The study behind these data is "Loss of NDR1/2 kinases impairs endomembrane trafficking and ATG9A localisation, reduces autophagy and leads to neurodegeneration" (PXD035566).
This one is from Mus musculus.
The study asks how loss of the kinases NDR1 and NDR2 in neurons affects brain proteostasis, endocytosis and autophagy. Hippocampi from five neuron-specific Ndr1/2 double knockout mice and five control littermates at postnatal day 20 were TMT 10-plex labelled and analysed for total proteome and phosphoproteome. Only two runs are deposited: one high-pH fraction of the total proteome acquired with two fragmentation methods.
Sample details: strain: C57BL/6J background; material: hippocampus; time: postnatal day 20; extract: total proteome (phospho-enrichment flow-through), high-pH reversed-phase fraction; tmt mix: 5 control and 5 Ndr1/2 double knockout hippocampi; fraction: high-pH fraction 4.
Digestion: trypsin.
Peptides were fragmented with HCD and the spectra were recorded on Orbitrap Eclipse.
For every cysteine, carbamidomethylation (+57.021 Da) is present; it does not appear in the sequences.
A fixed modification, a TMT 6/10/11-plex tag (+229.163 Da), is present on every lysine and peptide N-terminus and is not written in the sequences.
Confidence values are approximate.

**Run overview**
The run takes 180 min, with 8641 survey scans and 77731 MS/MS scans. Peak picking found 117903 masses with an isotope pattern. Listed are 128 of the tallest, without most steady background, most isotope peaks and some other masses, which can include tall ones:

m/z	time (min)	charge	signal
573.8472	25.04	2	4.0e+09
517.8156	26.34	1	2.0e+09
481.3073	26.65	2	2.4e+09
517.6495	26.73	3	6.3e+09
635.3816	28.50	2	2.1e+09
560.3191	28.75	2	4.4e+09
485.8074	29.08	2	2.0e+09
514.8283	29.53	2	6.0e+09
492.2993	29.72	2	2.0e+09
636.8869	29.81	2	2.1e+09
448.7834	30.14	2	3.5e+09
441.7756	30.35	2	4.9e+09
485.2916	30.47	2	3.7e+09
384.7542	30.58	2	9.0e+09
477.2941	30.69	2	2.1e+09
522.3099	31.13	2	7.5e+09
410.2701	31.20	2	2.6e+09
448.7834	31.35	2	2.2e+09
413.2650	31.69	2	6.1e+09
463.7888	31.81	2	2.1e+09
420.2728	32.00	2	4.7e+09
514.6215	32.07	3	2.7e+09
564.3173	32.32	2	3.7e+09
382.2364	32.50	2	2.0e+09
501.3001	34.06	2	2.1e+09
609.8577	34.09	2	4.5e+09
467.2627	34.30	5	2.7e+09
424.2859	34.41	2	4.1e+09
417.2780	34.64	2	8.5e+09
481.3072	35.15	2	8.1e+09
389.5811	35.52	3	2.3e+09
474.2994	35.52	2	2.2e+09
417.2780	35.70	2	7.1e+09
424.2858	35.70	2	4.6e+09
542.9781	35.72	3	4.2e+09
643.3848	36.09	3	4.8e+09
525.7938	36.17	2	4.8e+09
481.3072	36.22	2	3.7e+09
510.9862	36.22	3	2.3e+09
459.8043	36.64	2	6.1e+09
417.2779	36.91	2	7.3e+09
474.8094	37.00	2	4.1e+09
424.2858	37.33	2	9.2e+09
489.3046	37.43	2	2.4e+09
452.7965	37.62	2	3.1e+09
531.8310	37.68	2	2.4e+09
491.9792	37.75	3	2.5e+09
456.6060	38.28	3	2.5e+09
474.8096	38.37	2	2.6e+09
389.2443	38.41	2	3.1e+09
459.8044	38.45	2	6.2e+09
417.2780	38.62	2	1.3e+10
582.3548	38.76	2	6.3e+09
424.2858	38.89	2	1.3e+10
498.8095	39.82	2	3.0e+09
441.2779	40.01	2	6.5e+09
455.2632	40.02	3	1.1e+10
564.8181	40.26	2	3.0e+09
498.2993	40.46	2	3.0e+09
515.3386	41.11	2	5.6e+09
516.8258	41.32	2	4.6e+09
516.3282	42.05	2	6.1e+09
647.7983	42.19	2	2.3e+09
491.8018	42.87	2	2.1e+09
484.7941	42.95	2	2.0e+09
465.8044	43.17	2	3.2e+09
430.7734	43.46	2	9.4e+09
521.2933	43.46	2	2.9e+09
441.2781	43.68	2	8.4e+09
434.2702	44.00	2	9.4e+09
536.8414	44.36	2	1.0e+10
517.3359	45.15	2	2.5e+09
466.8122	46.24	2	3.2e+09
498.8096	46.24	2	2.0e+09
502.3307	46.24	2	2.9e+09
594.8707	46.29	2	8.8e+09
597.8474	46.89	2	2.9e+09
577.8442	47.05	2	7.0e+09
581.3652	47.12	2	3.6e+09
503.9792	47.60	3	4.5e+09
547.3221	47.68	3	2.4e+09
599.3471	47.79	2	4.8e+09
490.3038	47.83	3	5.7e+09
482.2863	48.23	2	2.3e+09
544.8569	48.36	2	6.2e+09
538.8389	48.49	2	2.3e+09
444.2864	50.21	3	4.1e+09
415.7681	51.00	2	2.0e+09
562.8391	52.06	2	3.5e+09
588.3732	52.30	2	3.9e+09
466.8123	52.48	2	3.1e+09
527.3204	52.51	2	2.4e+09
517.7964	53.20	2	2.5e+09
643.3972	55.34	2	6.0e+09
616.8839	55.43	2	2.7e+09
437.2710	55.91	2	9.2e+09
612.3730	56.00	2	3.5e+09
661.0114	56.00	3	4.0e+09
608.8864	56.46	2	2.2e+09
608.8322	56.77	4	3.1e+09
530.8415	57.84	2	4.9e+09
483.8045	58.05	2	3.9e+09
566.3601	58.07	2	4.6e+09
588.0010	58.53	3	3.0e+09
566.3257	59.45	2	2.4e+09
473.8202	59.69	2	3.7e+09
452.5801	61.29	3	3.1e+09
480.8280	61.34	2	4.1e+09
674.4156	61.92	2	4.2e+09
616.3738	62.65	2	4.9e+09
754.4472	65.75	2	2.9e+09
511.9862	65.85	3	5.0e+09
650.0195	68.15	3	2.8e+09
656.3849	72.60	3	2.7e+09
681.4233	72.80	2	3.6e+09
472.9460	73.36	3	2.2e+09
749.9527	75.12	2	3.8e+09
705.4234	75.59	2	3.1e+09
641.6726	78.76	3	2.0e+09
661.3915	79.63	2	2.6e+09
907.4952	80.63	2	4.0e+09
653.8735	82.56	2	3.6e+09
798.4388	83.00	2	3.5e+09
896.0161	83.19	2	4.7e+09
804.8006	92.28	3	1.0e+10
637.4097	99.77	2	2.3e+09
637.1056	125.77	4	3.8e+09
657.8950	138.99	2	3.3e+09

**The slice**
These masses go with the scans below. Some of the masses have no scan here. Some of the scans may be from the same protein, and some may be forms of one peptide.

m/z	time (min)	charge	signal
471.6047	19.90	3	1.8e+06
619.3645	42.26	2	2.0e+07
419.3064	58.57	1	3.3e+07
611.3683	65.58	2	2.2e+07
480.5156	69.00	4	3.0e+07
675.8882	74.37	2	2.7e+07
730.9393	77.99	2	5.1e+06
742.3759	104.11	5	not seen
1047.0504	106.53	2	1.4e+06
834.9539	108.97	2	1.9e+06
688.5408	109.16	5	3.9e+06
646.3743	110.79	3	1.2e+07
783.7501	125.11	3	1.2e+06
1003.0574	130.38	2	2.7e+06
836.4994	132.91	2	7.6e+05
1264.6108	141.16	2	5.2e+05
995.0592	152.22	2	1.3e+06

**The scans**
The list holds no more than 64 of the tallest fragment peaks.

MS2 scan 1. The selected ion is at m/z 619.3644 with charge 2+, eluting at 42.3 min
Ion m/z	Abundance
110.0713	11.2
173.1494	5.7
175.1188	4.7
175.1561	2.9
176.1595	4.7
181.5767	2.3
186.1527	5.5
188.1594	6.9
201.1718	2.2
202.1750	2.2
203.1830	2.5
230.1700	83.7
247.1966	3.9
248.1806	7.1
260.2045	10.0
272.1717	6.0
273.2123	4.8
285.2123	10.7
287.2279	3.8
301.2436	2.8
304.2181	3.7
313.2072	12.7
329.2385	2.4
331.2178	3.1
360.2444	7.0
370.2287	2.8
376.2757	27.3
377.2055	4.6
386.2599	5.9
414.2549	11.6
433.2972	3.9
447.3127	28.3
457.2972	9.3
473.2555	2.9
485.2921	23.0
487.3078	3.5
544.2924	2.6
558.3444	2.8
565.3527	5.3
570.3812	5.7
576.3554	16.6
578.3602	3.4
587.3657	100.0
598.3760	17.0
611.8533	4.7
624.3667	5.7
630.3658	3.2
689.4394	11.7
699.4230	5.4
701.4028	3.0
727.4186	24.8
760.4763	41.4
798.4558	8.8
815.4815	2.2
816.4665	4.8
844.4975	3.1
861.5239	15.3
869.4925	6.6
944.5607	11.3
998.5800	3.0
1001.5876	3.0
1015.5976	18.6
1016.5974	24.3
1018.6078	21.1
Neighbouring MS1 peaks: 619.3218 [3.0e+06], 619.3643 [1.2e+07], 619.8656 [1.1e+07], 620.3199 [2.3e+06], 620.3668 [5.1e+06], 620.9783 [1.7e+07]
Fragment assignments: 230.17 = intact tag; 376.28 = y1; 377.21 = b1; 414.25 = b2-64; 447.31 = y2; 485.29 = b3-64; 558.34 = y3-18; 576.36 = y3; 587.37 = p-64^2+; 598.38 = b4-64; 689.44 = y4; 727.42 = b5-64; 760.48 = y5; 798.46 = b6-64; 844.50 = y6-17; 861.52 = y6
Sequence: M[+15.9949]TALEAK
Estimated confidence: 0.99
Also possible: none

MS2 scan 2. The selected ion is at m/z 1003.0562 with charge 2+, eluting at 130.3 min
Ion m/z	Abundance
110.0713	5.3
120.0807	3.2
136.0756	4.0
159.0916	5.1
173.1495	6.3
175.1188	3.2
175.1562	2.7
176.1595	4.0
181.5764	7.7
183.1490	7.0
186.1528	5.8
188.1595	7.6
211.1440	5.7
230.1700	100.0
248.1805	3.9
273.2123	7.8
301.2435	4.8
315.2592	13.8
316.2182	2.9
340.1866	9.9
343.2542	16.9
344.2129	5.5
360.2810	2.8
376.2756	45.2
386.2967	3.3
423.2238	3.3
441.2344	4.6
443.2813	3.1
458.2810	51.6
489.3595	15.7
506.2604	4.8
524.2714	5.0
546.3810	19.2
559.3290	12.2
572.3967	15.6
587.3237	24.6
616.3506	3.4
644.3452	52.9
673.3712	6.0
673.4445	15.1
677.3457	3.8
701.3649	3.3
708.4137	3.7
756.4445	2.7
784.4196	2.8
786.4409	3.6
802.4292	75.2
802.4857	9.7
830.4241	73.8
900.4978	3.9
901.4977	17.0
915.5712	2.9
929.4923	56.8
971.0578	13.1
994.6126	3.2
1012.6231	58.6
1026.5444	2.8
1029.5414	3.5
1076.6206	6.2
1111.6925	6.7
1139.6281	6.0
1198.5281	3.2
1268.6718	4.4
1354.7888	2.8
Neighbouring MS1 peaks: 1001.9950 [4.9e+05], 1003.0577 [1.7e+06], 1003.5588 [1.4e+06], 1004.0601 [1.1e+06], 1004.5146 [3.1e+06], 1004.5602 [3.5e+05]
Fragment assignments: 159.09 = immonium W; 183.15 = internal PL-28; 211.14 = internal PL; 230.17 = intact tag; 315.26 = a1; 340.19 = internal PLE; 343.25 = b1; 376.28 = y1; 441.23 = internal PLET; 458.28 = b2; 489.36 = y2; 559.33 = a3; 572.40 = y3-64; 587.32 = b3; 616.35 = a4; 644.35 = b4; 673.44 = y4-64; 802.43 = a5; 802.49 = y5-64; 830.42 = b5; 901.50 = a6; 915.57 = y6-64; 929.49 = b6; 971.06 = p-64^2+; 1012.62 = y7-64; 1026.54 = b7; 1076.62 = y7; 1111.69 = y8-64; 1139.63 = b8; 1268.67 = b9; 1354.79 = y10-64
Sequence: LDEGWVPLETM[+15.9949]IK
Estimated confidence: 0.99
Also possible: none

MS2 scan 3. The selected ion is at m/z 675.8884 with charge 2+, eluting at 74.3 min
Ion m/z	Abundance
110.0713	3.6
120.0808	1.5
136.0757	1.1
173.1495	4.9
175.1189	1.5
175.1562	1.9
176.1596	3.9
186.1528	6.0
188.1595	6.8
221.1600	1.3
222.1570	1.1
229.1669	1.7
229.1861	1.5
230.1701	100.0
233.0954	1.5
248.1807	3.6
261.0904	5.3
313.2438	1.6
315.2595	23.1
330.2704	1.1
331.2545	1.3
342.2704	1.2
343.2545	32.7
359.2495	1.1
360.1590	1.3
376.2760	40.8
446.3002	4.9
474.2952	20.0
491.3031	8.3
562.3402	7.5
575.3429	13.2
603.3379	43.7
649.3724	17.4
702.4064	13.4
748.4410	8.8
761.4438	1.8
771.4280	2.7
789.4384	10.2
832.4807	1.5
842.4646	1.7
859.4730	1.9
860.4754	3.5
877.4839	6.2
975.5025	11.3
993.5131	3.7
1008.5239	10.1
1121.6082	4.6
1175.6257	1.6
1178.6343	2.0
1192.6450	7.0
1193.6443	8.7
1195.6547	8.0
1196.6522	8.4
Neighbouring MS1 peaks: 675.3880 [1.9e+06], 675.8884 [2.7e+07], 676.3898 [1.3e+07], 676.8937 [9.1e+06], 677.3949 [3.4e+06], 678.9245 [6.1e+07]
Fragment assignments: 230.17 = intact tag; 233.10 = internal ME-28; 261.09 = internal ME; 315.26 = a1; 343.25 = b1; 359.25 = y1-17; 360.16 = internal MEV; 376.28 = y1; 446.30 = a2; 474.30 = b2; 491.30 = y2; 562.34 = y3; 575.34 = a3; 603.34 = b3; 649.37 = y4; 702.41 = b4; 748.44 = y5; 761.44 = a5; 771.43 = b5-18; 789.44 = b5; 832.48 = a6; 842.46 = b6-18; 859.47 = y6-18; 860.48 = b6; 877.48 = y6; 975.50 = b7; 1008.52 = y7
Sequence: LMEVSADK
Estimated confidence: 0.99
Also possible: none

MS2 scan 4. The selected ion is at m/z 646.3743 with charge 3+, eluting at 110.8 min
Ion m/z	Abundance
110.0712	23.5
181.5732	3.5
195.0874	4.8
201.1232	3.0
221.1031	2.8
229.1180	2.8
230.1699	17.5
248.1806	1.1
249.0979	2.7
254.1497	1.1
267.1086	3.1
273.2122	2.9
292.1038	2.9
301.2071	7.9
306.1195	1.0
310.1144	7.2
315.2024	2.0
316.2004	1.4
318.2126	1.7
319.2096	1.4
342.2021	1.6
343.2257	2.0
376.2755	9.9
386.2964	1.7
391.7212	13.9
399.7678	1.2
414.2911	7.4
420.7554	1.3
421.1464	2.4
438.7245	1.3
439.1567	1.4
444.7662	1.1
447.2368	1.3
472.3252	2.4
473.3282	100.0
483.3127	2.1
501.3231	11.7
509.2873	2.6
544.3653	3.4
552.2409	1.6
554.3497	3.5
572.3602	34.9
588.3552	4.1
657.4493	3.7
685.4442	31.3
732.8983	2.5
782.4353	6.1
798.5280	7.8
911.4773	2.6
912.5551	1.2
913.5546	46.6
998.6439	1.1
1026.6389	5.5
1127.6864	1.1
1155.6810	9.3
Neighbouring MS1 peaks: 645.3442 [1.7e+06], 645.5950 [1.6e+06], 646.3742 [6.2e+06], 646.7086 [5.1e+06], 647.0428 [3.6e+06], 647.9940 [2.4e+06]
Fragment assignments: 110.07 = immonium H; 195.09 = internal HG; 201.12 = internal LS; 229.12 = internal LD; 230.17 = intact tag; 249.10 = internal EH-18; 267.11 = internal EH; 273.21 = a1; 301.21 = b1; 310.11 = internal HGD; 342.20 = internal ILD; 376.28 = y1; 386.30 = a2; 391.72 = y5^2+; 414.29 = b2; 439.16 = internal EHGD; 447.24 = y6-18^2+; 473.33 = y2; 483.31 = b3-18; 501.32 = b3; 544.37 = a4; 554.35 = b4-18; 572.36 = b4; 588.36 = y3; 657.45 = a5; 685.44 = b5; 732.90 = b12^2+; 782.44 = y5; 798.53 = b6; 911.48 = y6; 913.55 = b7; 998.64 = a8; 1026.64 = b8; 1127.69 = a9; 1155.68 = b9
Sequence: ALSAILDIEHGDPK
Estimated confidence: 0.99
Also possible: none

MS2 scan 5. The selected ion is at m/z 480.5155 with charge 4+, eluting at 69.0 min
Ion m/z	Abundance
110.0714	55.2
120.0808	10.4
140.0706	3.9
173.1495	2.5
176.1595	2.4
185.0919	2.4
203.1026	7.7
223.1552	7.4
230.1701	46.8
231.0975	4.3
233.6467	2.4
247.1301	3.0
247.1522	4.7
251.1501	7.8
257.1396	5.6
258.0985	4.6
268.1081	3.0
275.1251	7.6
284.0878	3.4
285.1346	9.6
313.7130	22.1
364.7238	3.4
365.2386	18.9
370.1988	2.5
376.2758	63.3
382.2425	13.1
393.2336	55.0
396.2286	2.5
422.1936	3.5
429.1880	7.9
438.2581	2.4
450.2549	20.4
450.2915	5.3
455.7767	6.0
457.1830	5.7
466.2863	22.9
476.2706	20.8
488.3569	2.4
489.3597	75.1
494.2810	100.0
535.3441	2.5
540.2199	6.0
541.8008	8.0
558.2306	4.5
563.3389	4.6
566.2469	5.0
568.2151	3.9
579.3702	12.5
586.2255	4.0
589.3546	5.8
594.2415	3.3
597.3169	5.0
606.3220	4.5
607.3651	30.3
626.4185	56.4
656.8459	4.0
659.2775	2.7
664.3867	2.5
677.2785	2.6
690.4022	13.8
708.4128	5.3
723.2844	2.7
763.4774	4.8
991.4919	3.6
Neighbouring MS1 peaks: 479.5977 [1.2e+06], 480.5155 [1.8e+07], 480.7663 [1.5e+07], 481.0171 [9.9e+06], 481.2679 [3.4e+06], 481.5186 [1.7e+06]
Fragment assignments: 110.07 = immonium H; 120.08 = immonium F; 203.10 = internal TE-28; 223.16 = internal HL-28; 230.17 = intact tag; 231.10 = internal TE; 247.13 = internal HH-28; 251.15 = internal HL; 257.14 = internal FH-28; 275.13 = internal HH; 285.13 = internal FH; 313.71 = y3^2+; 365.24 = a1; 376.28 = y1; 382.24 = y4^2+; 393.23 = b1; 422.19 = internal FHH; 455.78 = y5^2+; 457.18 = internal GDFH; 466.29 = a2; 476.27 = b2-18; 489.36 = y2; 494.28 = b2; 541.80 = y7^2+; 579.37 = a3; 589.35 = b3-18; 597.32 = y8-18^2+; 606.32 = y8^2+; 607.37 = b3; 626.42 = y3; 656.85 = y9^2+; 690.40 = b4-18; 708.41 = b4; 763.48 = y4; 991.49 = b7-18
Sequence: YTLTEGDFHHLK
Estimated confidence: 0.99
Also possible: none

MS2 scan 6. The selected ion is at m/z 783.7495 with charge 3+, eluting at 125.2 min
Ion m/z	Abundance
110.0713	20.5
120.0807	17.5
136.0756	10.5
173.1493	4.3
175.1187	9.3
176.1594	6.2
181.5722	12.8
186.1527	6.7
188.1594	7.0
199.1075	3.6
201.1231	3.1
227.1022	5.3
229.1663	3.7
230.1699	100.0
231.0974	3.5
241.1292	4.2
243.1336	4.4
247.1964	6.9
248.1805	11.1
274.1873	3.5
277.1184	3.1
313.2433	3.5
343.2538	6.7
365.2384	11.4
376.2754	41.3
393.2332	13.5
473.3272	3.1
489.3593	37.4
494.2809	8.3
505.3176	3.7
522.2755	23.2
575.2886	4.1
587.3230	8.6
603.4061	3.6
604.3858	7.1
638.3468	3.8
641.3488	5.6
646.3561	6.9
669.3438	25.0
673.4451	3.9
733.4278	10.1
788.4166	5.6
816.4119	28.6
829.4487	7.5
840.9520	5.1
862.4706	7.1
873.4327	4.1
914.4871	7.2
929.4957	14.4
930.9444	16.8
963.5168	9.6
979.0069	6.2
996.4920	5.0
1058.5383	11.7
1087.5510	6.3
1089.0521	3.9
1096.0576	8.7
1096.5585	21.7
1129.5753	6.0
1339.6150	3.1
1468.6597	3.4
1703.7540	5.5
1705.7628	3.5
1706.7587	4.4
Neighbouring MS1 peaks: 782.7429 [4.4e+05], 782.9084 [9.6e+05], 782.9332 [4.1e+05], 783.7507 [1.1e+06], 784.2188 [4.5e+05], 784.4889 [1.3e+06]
Fragment assignments: 120.08 = immonium F; 136.08 = immonium Y; 230.17 = intact tag; 231.10 = internal TE; 243.13 = internal LE; 277.12 = internal EF; 365.24 = a1; 376.28 = y1; 393.23 = b1; 489.36 = y2; 494.28 = a2; 522.28 = b2; 604.39 = y3; 641.35 = a3; 646.36 = y9^2+; 669.34 = b3; 733.43 = y4; 788.42 = a4; 816.41 = b4; 840.95 = y12^2+; 862.47 = y5; 873.43 = b12^2+; 914.49 = y13^2+; 929.50 = b5; 930.94 = b13^2+; 963.52 = y6; 979.01 = y14^2+; 1058.54 = b6; 1129.58 = b7
Sequence: YEFFLEATRTEEDLK
Estimated confidence: 0.99
Also possible: none

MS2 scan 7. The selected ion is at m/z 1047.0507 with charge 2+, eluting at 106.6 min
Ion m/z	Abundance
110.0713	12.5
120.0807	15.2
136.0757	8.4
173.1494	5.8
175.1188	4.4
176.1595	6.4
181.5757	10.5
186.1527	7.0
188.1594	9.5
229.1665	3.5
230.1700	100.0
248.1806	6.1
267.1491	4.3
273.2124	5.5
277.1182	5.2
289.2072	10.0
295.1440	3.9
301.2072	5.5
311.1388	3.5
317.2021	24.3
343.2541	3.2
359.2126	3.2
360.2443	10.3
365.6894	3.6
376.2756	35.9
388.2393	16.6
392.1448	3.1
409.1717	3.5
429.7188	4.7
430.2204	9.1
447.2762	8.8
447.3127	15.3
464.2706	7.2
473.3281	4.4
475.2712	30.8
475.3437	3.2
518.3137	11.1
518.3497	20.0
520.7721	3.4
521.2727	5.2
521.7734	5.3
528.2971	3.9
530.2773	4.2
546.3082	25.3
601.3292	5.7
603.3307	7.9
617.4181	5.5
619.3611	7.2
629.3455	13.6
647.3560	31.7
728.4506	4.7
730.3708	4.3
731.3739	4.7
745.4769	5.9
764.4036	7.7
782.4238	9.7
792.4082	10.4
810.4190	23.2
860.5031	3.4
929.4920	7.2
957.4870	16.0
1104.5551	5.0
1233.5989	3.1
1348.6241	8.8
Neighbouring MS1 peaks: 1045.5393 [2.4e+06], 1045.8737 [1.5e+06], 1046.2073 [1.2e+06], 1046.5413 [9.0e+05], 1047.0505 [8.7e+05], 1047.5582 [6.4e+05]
Fragment assignments: 120.08 = immonium F; 136.08 = immonium Y; 230.17 = intact tag; 267.15 = internal FF-28; 277.12 = internal FE; 289.21 = a1; 295.14 = internal FF; 311.14 = internal YF; 317.20 = b1; 360.24 = a2; 376.28 = y1; 388.24 = b2; 392.14 = internal FED; 447.28 = a3; 447.31 = y2; 475.27 = b3; 518.31 = a4; 518.35 = y3; 528.30 = b4-18; 546.31 = b4; 617.42 = y4; 619.36 = a5; 629.35 = b5-18; 647.36 = b5; 728.45 = y5-17; 745.48 = y5; 782.42 = a6; 792.41 = b6-18; 810.42 = b6; 860.50 = y6; 929.49 = a7; 957.49 = b7; 1104.56 = b8; 1233.60 = b9; 1348.62 = b10
Sequence: SASATYFFEDQVAAK
Estimated confidence: 0.99
Also possible: none

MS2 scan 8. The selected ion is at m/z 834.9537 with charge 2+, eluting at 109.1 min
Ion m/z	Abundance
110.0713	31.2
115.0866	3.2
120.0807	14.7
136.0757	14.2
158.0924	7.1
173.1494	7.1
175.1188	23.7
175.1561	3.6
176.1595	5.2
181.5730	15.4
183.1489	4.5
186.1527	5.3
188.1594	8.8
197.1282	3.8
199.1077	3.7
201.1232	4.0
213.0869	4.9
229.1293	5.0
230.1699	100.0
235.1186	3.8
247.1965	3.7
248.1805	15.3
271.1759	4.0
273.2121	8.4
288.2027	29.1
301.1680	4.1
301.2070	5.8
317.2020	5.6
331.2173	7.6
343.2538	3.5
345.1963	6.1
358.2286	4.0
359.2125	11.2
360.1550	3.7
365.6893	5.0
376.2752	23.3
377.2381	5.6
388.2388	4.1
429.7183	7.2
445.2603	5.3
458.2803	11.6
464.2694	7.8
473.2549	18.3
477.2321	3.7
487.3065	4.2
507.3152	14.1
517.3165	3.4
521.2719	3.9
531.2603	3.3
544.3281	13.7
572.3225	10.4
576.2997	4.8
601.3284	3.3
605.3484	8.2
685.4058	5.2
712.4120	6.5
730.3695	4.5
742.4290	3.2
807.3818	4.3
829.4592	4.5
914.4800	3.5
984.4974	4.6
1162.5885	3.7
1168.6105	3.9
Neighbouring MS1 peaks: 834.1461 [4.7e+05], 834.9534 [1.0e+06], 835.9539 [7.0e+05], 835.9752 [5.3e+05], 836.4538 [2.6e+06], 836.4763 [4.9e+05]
Fragment assignments: 120.08 = immonium F; 230.17 = intact tag; 331.22 = a1; 359.21 = b1; 376.28 = y1; 445.26 = a2; 473.25 = b2; 507.32 = y2; 544.33 = a3; 572.32 = b3; 685.41 = b4; 742.43 = b5; 829.46 = b6; 984.50 = y7; 1162.59 = b9
Sequence: ENVLGSAFDMK
Estimated confidence: 0.99
Also possible: none

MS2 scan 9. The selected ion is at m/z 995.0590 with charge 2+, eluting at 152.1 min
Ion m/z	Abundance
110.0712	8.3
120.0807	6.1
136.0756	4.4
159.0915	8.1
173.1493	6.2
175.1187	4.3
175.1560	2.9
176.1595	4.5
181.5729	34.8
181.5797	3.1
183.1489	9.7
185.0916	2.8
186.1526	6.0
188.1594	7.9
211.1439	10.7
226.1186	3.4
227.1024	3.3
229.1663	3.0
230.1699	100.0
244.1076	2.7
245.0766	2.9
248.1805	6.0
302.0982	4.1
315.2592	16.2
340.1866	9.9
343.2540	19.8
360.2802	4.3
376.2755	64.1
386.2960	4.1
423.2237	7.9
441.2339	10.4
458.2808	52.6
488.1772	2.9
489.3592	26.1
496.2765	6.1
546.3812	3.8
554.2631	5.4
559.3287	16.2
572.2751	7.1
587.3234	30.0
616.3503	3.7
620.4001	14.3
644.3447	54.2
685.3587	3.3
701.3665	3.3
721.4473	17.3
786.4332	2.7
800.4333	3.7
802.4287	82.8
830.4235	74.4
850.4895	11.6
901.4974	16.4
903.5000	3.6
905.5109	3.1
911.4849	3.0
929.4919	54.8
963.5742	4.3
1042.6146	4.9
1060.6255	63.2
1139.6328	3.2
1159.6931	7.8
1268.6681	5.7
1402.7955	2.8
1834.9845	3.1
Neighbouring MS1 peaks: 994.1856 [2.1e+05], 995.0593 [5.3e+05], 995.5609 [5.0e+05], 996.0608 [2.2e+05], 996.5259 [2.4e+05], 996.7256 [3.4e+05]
Relative to scan 2, this peptide measures about 15.99 Da lighter. Shared peaks include that scan's b3, b4, b5, b6, b8, b9, y1 and y2. Shifted by that mass: scan 2's y7 to 1060.63.
Fragment assignments: 159.09 = immonium W; 183.15 = internal PL-28; 211.14 = internal PL; 230.17 = intact tag; 244.11 = internal GW; 245.08 = internal DE; 302.10 = internal DEG; 315.26 = a1; 340.19 = internal PLE; 343.25 = b1; 376.28 = y1; 441.23 = internal PLET; 458.28 = b2; 488.18 = internal DEGW; 489.36 = y2; 559.33 = a3; 572.28 = internal PLETM; 587.32 = b3; 616.35 = a4; 620.40 = y3; 644.34 = b4; 685.36 = internal PLETMI; 721.45 = y4; 802.43 = a5; 830.42 = b5; 850.49 = y5; 901.50 = a6; 911.48 = b6-18; 929.49 = b6; 963.57 = y6; 1042.61 = y7-18; 1060.63 = y7; 1139.63 = b8; 1159.69 = y8; 1268.67 = b9; 1402.80 = y10
Sequence: LDEGWVPLETMIK
Estimated confidence: 0.99
Also possible: none

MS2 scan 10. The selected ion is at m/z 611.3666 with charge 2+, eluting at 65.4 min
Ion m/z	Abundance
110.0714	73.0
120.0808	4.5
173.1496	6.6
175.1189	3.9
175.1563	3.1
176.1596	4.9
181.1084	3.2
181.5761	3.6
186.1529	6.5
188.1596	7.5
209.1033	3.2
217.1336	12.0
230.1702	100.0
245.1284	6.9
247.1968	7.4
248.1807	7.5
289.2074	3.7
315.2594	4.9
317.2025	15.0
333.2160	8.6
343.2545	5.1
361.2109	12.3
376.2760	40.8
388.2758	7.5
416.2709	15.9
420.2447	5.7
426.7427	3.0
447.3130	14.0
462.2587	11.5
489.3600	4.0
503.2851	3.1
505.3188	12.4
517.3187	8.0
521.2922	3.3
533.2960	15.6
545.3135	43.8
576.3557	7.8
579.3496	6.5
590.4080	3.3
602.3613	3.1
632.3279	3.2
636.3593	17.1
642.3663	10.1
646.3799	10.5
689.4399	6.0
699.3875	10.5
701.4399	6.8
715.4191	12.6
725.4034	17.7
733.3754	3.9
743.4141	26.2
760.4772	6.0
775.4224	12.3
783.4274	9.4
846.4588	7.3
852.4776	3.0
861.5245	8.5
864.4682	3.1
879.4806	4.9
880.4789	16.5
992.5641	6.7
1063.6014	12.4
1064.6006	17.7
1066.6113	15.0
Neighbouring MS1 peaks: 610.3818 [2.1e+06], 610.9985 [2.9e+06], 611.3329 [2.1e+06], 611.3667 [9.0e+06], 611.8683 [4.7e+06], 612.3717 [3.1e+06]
Relative to scan 1, the neutral mass is about 16.00 Da lighter. Shared peaks include scan 1's y1, y2, y3, y4, y5 and y6. Moved by the same mass: that scan's b1 to 361.21.
Fragment assignments: 230.17 = intact tag; 333.22 = a1; 361.21 = b1; 376.28 = y1; 447.31 = y2; 462.26 = b2; 533.30 = b3; 576.36 = y3; 602.36 = p-18^2+; 646.38 = b4; 689.44 = y4; 760.48 = y5; 775.42 = b5; 846.46 = b6; 861.52 = y6
Sequence: MTALEAK
Estimated confidence: 0.99
Also possible: none
Looks chimeric with: SVEPTHAPFMEK, charge 3, m/z 611.00; its peaks: 416.27 = b2; 505.32 = y2; 545.31 = b3; 636.36 = y3; 642.37 = b4; 743.41 = b5; 783.43 = y4; 880.48 = b6

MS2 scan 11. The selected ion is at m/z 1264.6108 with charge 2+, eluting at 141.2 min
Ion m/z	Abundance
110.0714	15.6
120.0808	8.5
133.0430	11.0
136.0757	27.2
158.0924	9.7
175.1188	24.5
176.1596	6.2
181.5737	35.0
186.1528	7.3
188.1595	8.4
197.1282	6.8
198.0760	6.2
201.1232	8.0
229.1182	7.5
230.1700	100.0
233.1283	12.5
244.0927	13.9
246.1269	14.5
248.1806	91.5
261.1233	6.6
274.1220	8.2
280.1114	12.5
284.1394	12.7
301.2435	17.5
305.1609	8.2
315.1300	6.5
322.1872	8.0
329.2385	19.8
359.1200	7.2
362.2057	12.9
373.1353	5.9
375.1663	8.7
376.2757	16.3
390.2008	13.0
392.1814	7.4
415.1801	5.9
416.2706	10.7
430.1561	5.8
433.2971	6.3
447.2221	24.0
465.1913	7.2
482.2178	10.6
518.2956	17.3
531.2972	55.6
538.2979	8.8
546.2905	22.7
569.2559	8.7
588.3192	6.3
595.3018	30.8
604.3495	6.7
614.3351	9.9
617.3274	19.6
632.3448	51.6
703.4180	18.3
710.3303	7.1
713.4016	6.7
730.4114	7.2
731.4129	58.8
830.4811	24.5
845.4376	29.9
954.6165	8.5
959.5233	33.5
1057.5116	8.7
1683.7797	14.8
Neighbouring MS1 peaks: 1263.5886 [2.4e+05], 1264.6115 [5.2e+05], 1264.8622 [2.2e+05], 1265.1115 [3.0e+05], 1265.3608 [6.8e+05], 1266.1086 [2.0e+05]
Fragment assignments: 133.04 = immonium C(cam); 136.08 = immonium Y; 158.09 = y1-17; 175.12 = y1; 230.17 = intact tag; 362.21 = a1; 373.14 = internal NEE; 390.20 = b1; 415.18 = internal PWM; 447.22 = b2; 518.30 = a3; 538.30 = y4; 546.29 = b3; 569.26 = internal PVNEE; 617.33 = b4; 730.41 = b5; 845.44 = b6; 1683.78 = y13
Sequence: CGVALDPWMYPVNEELYSR
Estimated confidence: 0.90
Also possible: none

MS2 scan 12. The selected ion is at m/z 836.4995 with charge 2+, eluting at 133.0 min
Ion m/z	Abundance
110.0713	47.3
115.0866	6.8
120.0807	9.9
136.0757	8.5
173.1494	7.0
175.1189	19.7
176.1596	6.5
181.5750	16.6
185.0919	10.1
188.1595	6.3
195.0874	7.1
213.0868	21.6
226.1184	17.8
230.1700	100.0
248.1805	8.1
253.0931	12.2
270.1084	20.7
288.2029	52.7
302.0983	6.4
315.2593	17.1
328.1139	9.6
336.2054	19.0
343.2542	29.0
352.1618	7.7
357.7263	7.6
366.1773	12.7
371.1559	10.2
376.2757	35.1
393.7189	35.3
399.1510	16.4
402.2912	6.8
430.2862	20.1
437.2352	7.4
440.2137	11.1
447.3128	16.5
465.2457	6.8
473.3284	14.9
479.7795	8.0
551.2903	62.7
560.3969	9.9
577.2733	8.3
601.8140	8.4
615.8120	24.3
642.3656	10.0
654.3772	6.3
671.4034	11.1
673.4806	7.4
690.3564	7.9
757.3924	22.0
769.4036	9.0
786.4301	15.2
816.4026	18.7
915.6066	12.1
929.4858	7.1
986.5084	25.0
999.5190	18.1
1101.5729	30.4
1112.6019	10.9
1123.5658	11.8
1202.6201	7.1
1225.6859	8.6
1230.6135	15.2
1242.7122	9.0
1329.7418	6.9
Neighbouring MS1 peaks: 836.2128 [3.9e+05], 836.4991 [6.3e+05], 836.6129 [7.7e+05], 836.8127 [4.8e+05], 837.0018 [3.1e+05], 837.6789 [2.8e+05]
Fragment assignments: 230.17 = intact tag; 315.26 = a1; 328.11 = internal PDD; 343.25 = b1; 376.28 = y1; 402.29 = a2; 430.29 = b2; 447.31 = y2; 560.40 = y3; 642.37 = b4; 673.48 = y4; 757.39 = b5; 915.61 = y6; 999.52 = b7; 1112.60 = b8; 1225.69 = b9; 1242.71 = y9; 1329.74 = y10
Sequence: LSPDDLELLAK
Estimated confidence: 0.99
Also possible: none

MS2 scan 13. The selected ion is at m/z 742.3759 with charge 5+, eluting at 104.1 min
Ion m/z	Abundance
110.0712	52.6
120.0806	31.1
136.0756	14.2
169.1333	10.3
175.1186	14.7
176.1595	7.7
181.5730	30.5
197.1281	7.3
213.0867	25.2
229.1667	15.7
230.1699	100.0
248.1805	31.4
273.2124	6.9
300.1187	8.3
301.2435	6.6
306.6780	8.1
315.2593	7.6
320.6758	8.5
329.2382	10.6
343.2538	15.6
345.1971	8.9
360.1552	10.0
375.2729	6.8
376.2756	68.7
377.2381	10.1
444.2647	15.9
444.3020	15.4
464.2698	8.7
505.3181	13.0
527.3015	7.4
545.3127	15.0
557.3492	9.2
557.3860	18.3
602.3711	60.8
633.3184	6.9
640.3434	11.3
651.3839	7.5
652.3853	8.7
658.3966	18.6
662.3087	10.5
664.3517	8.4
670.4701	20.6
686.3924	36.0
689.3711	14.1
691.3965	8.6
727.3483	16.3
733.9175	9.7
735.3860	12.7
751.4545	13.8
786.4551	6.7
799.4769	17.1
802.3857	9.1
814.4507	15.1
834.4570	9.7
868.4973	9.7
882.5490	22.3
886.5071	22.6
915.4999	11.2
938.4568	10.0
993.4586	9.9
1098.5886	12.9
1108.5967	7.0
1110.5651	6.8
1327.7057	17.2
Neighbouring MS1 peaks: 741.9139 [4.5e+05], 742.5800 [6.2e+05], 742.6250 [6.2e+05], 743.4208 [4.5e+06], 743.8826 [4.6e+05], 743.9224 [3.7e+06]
Fragment assignments: 110.07 = immonium H; 120.08 = immonium F; 230.17 = intact tag; 300.12 = internal SPD; 301.24 = a1; 329.24 = b1; 360.16 = internal PDF; 376.28 = y1; 444.26 = b2; 557.35 = b3; 633.32 = y8^2+; 658.40 = a4; 686.39 = b4; 727.35 = y17^3+; 799.48 = b5; 802.39 = y11^2+; 868.50 = b6-18; 886.51 = b6; 1098.59 = b8
Sequence: VDLEISPDFLAVPVGGHENSHCICGNERK
Estimated confidence: 0.90
Also possible: none

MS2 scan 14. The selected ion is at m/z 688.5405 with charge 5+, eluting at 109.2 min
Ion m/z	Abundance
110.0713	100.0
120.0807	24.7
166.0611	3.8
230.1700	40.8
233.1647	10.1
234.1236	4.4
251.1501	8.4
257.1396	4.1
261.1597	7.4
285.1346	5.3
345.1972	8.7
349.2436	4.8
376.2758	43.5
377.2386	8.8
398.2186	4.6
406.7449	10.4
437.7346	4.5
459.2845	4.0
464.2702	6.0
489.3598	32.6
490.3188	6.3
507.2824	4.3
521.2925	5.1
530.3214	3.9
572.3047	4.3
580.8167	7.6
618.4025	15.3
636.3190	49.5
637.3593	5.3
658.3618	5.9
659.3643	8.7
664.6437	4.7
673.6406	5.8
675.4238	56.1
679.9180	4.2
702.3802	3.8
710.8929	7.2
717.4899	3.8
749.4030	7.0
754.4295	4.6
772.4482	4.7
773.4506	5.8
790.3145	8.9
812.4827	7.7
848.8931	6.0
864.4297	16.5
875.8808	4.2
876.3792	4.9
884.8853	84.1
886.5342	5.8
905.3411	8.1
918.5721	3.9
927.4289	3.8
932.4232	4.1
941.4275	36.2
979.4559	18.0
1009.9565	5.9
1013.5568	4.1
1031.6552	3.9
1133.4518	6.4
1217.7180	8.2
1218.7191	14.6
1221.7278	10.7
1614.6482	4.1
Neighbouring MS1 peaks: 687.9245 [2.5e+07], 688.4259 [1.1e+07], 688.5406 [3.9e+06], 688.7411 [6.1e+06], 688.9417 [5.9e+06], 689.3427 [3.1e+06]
Fragment assignments: 110.07 = immonium H; 120.08 = immonium F; 230.17 = intact tag; 233.16 = internal FL-28; 251.15 = internal LH; 257.14 = internal HF-28; 261.16 = internal FL; 285.13 = internal HF; 349.24 = a1; 376.28 = y1; 377.24 = b1; 398.22 = internal LHF; 406.74 = y5^2+; 464.27 = b2; 489.36 = y2; 507.28 = y7^2+; 521.29 = b3; 572.30 = y8-17^2+; 580.82 = y8^2+; 618.40 = y3; 636.32 = b4; 637.36 = y9^2+; 673.64 = b15^3+; 675.42 = y4; 702.38 = y10-17^2+; 710.89 = y10^2+; 749.40 = b5; 812.48 = y5; 864.43 = b6; 875.88 = b13-18^2+; 876.38 = b13-17^2+; 884.89 = b13^2+; 932.42 = b14-18^2+; 941.43 = b14^2+; 979.46 = b7; 1009.96 = b15^2+; 1013.56 = y7
Sequence: FSGDLDDQTCREDLHFLFSNHGEIK
Estimated confidence: 0.99
Also possible: none

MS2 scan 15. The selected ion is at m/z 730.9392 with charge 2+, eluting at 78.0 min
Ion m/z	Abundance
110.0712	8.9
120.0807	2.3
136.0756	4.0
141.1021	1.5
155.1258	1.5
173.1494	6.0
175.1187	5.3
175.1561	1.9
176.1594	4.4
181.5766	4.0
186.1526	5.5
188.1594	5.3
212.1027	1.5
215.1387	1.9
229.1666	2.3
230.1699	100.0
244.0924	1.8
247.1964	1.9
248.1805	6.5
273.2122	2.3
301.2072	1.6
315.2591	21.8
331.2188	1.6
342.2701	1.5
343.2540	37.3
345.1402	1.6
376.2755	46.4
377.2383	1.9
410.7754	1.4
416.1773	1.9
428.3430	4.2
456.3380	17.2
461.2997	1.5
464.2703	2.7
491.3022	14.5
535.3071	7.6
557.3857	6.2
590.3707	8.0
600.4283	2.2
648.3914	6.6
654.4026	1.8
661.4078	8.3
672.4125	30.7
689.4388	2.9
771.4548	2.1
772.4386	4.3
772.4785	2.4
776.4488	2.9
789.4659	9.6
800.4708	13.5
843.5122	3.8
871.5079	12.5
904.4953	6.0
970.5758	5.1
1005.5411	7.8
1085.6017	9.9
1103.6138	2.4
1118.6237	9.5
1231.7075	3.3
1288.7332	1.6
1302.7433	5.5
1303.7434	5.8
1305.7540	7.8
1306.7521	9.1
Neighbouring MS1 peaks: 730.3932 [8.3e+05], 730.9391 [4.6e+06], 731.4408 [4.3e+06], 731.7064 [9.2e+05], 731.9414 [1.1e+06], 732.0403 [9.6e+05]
Fragment assignments: 215.14 = internal LT; 230.17 = intact tag; 244.09 = internal DQ; 315.26 = a1; 343.25 = b1; 345.14 = internal TDQ; 376.28 = y1; 416.18 = internal TDQA; 428.34 = a2; 456.34 = b2; 491.30 = y2; 557.39 = b3; 590.37 = y3; 654.40 = b4-18; 661.41 = y4; 672.41 = b4; 771.45 = y5-18; 772.44 = y5-17; 772.48 = a5; 789.47 = y5; 800.47 = b5; 843.51 = a6; 871.51 = b6; 904.50 = y6; 970.58 = b7; 1005.54 = y7; 1085.60 = b8; 1118.62 = y8
Sequence: LLTDQAVDK
Estimated confidence: 0.99
Also possible: none

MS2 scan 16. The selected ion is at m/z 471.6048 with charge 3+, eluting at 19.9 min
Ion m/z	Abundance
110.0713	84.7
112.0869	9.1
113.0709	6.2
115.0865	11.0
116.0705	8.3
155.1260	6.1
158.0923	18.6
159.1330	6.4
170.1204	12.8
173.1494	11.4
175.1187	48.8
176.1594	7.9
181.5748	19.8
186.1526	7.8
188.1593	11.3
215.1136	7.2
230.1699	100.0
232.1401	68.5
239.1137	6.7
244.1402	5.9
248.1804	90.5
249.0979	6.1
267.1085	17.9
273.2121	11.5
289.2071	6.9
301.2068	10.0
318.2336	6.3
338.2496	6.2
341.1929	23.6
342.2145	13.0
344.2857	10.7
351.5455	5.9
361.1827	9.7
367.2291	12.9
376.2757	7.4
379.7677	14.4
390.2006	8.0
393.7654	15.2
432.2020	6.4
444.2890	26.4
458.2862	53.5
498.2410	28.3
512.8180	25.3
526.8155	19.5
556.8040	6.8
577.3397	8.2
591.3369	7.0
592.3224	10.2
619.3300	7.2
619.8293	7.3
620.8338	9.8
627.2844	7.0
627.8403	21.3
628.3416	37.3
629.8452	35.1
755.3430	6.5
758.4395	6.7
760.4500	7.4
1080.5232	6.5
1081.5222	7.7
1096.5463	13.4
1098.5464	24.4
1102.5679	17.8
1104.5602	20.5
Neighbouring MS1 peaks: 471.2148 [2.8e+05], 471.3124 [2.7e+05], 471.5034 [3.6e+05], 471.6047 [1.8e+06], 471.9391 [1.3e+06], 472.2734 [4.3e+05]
Fragment assignments: 110.07 = immonium H; 112.09 = immonium R-17; 158.09 = y1-17; 175.12 = y1; 215.11 = y2-17; 230.17 = intact tag; 232.14 = y2; 273.21 = a1; 301.21 = b1; 361.18 = y3; 393.77 = b3^2+; 458.29 = b4^2+; 498.24 = y4; 526.82 = b5^2+; 556.80 = y7^2+; 591.34 = b6^2+; 627.28 = y5; 755.34 = y6
Sequence: AKQEHEGR
Estimated confidence: 0.99
Also possible: none

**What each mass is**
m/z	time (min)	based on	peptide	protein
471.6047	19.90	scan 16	AKQEHEGR	Ssb
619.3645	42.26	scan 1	M[+15.9949]TALEAK	Ssb
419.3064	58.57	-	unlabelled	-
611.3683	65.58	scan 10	MTALEAK	Ssb
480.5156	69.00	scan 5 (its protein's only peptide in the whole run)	YTLTEGDFHHLK	Cbarp (rests on one peptide)
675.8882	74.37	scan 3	LMEVSADK	Ssb
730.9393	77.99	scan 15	LLTDQAVDK	Pzp
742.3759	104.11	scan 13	VDLEISPDFLAVPVGGHENSHCICGNERK	Pzp
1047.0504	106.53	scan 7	SASATYFFEDQVAAK	Pla2g7
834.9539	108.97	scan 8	ENVLGSAFDMK	Pla2g7
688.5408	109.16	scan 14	FSGDLDDQTCREDLHFLFSNHGEIK	Ssb
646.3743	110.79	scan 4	ALSAILDIEHGDPK	Pla2g7
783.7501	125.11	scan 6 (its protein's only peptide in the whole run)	YEFFLEATRTEEDLK	Fbxo38 (rests on one peptide)
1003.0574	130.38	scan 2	LDEGWVPLETM[+15.9949]IK	Ssb
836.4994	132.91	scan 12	LSPDDLELLAK	Evi5
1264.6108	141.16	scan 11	CGVALDPWMYPVNEELYSR	Pla2g7
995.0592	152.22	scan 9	LDEGWVPLETMIK	Ssb

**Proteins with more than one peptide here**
- Scans 1, 2, 3, 9, 10, 14 and 16: 5 peptides of Lupus La protein homolog (Ssb, P32067). These scans cover residues 10-16, 42-54, 79-86, 207-214 and 235-259 of its 415 residues.
- Scans 4, 7, 8 and 11: 4 peptides of Platelet-activating factor acetylhydrolase (Pla2g7, Q60963). These scans cover residues 182-196, 231-255 and 290-308 of its 440 residues.
- Scans 13 and 15: 2 peptides of Pregnancy zone protein (Pzp, Q61838). These scans cover residues 73-81 and 838-866 of its 1495 residues.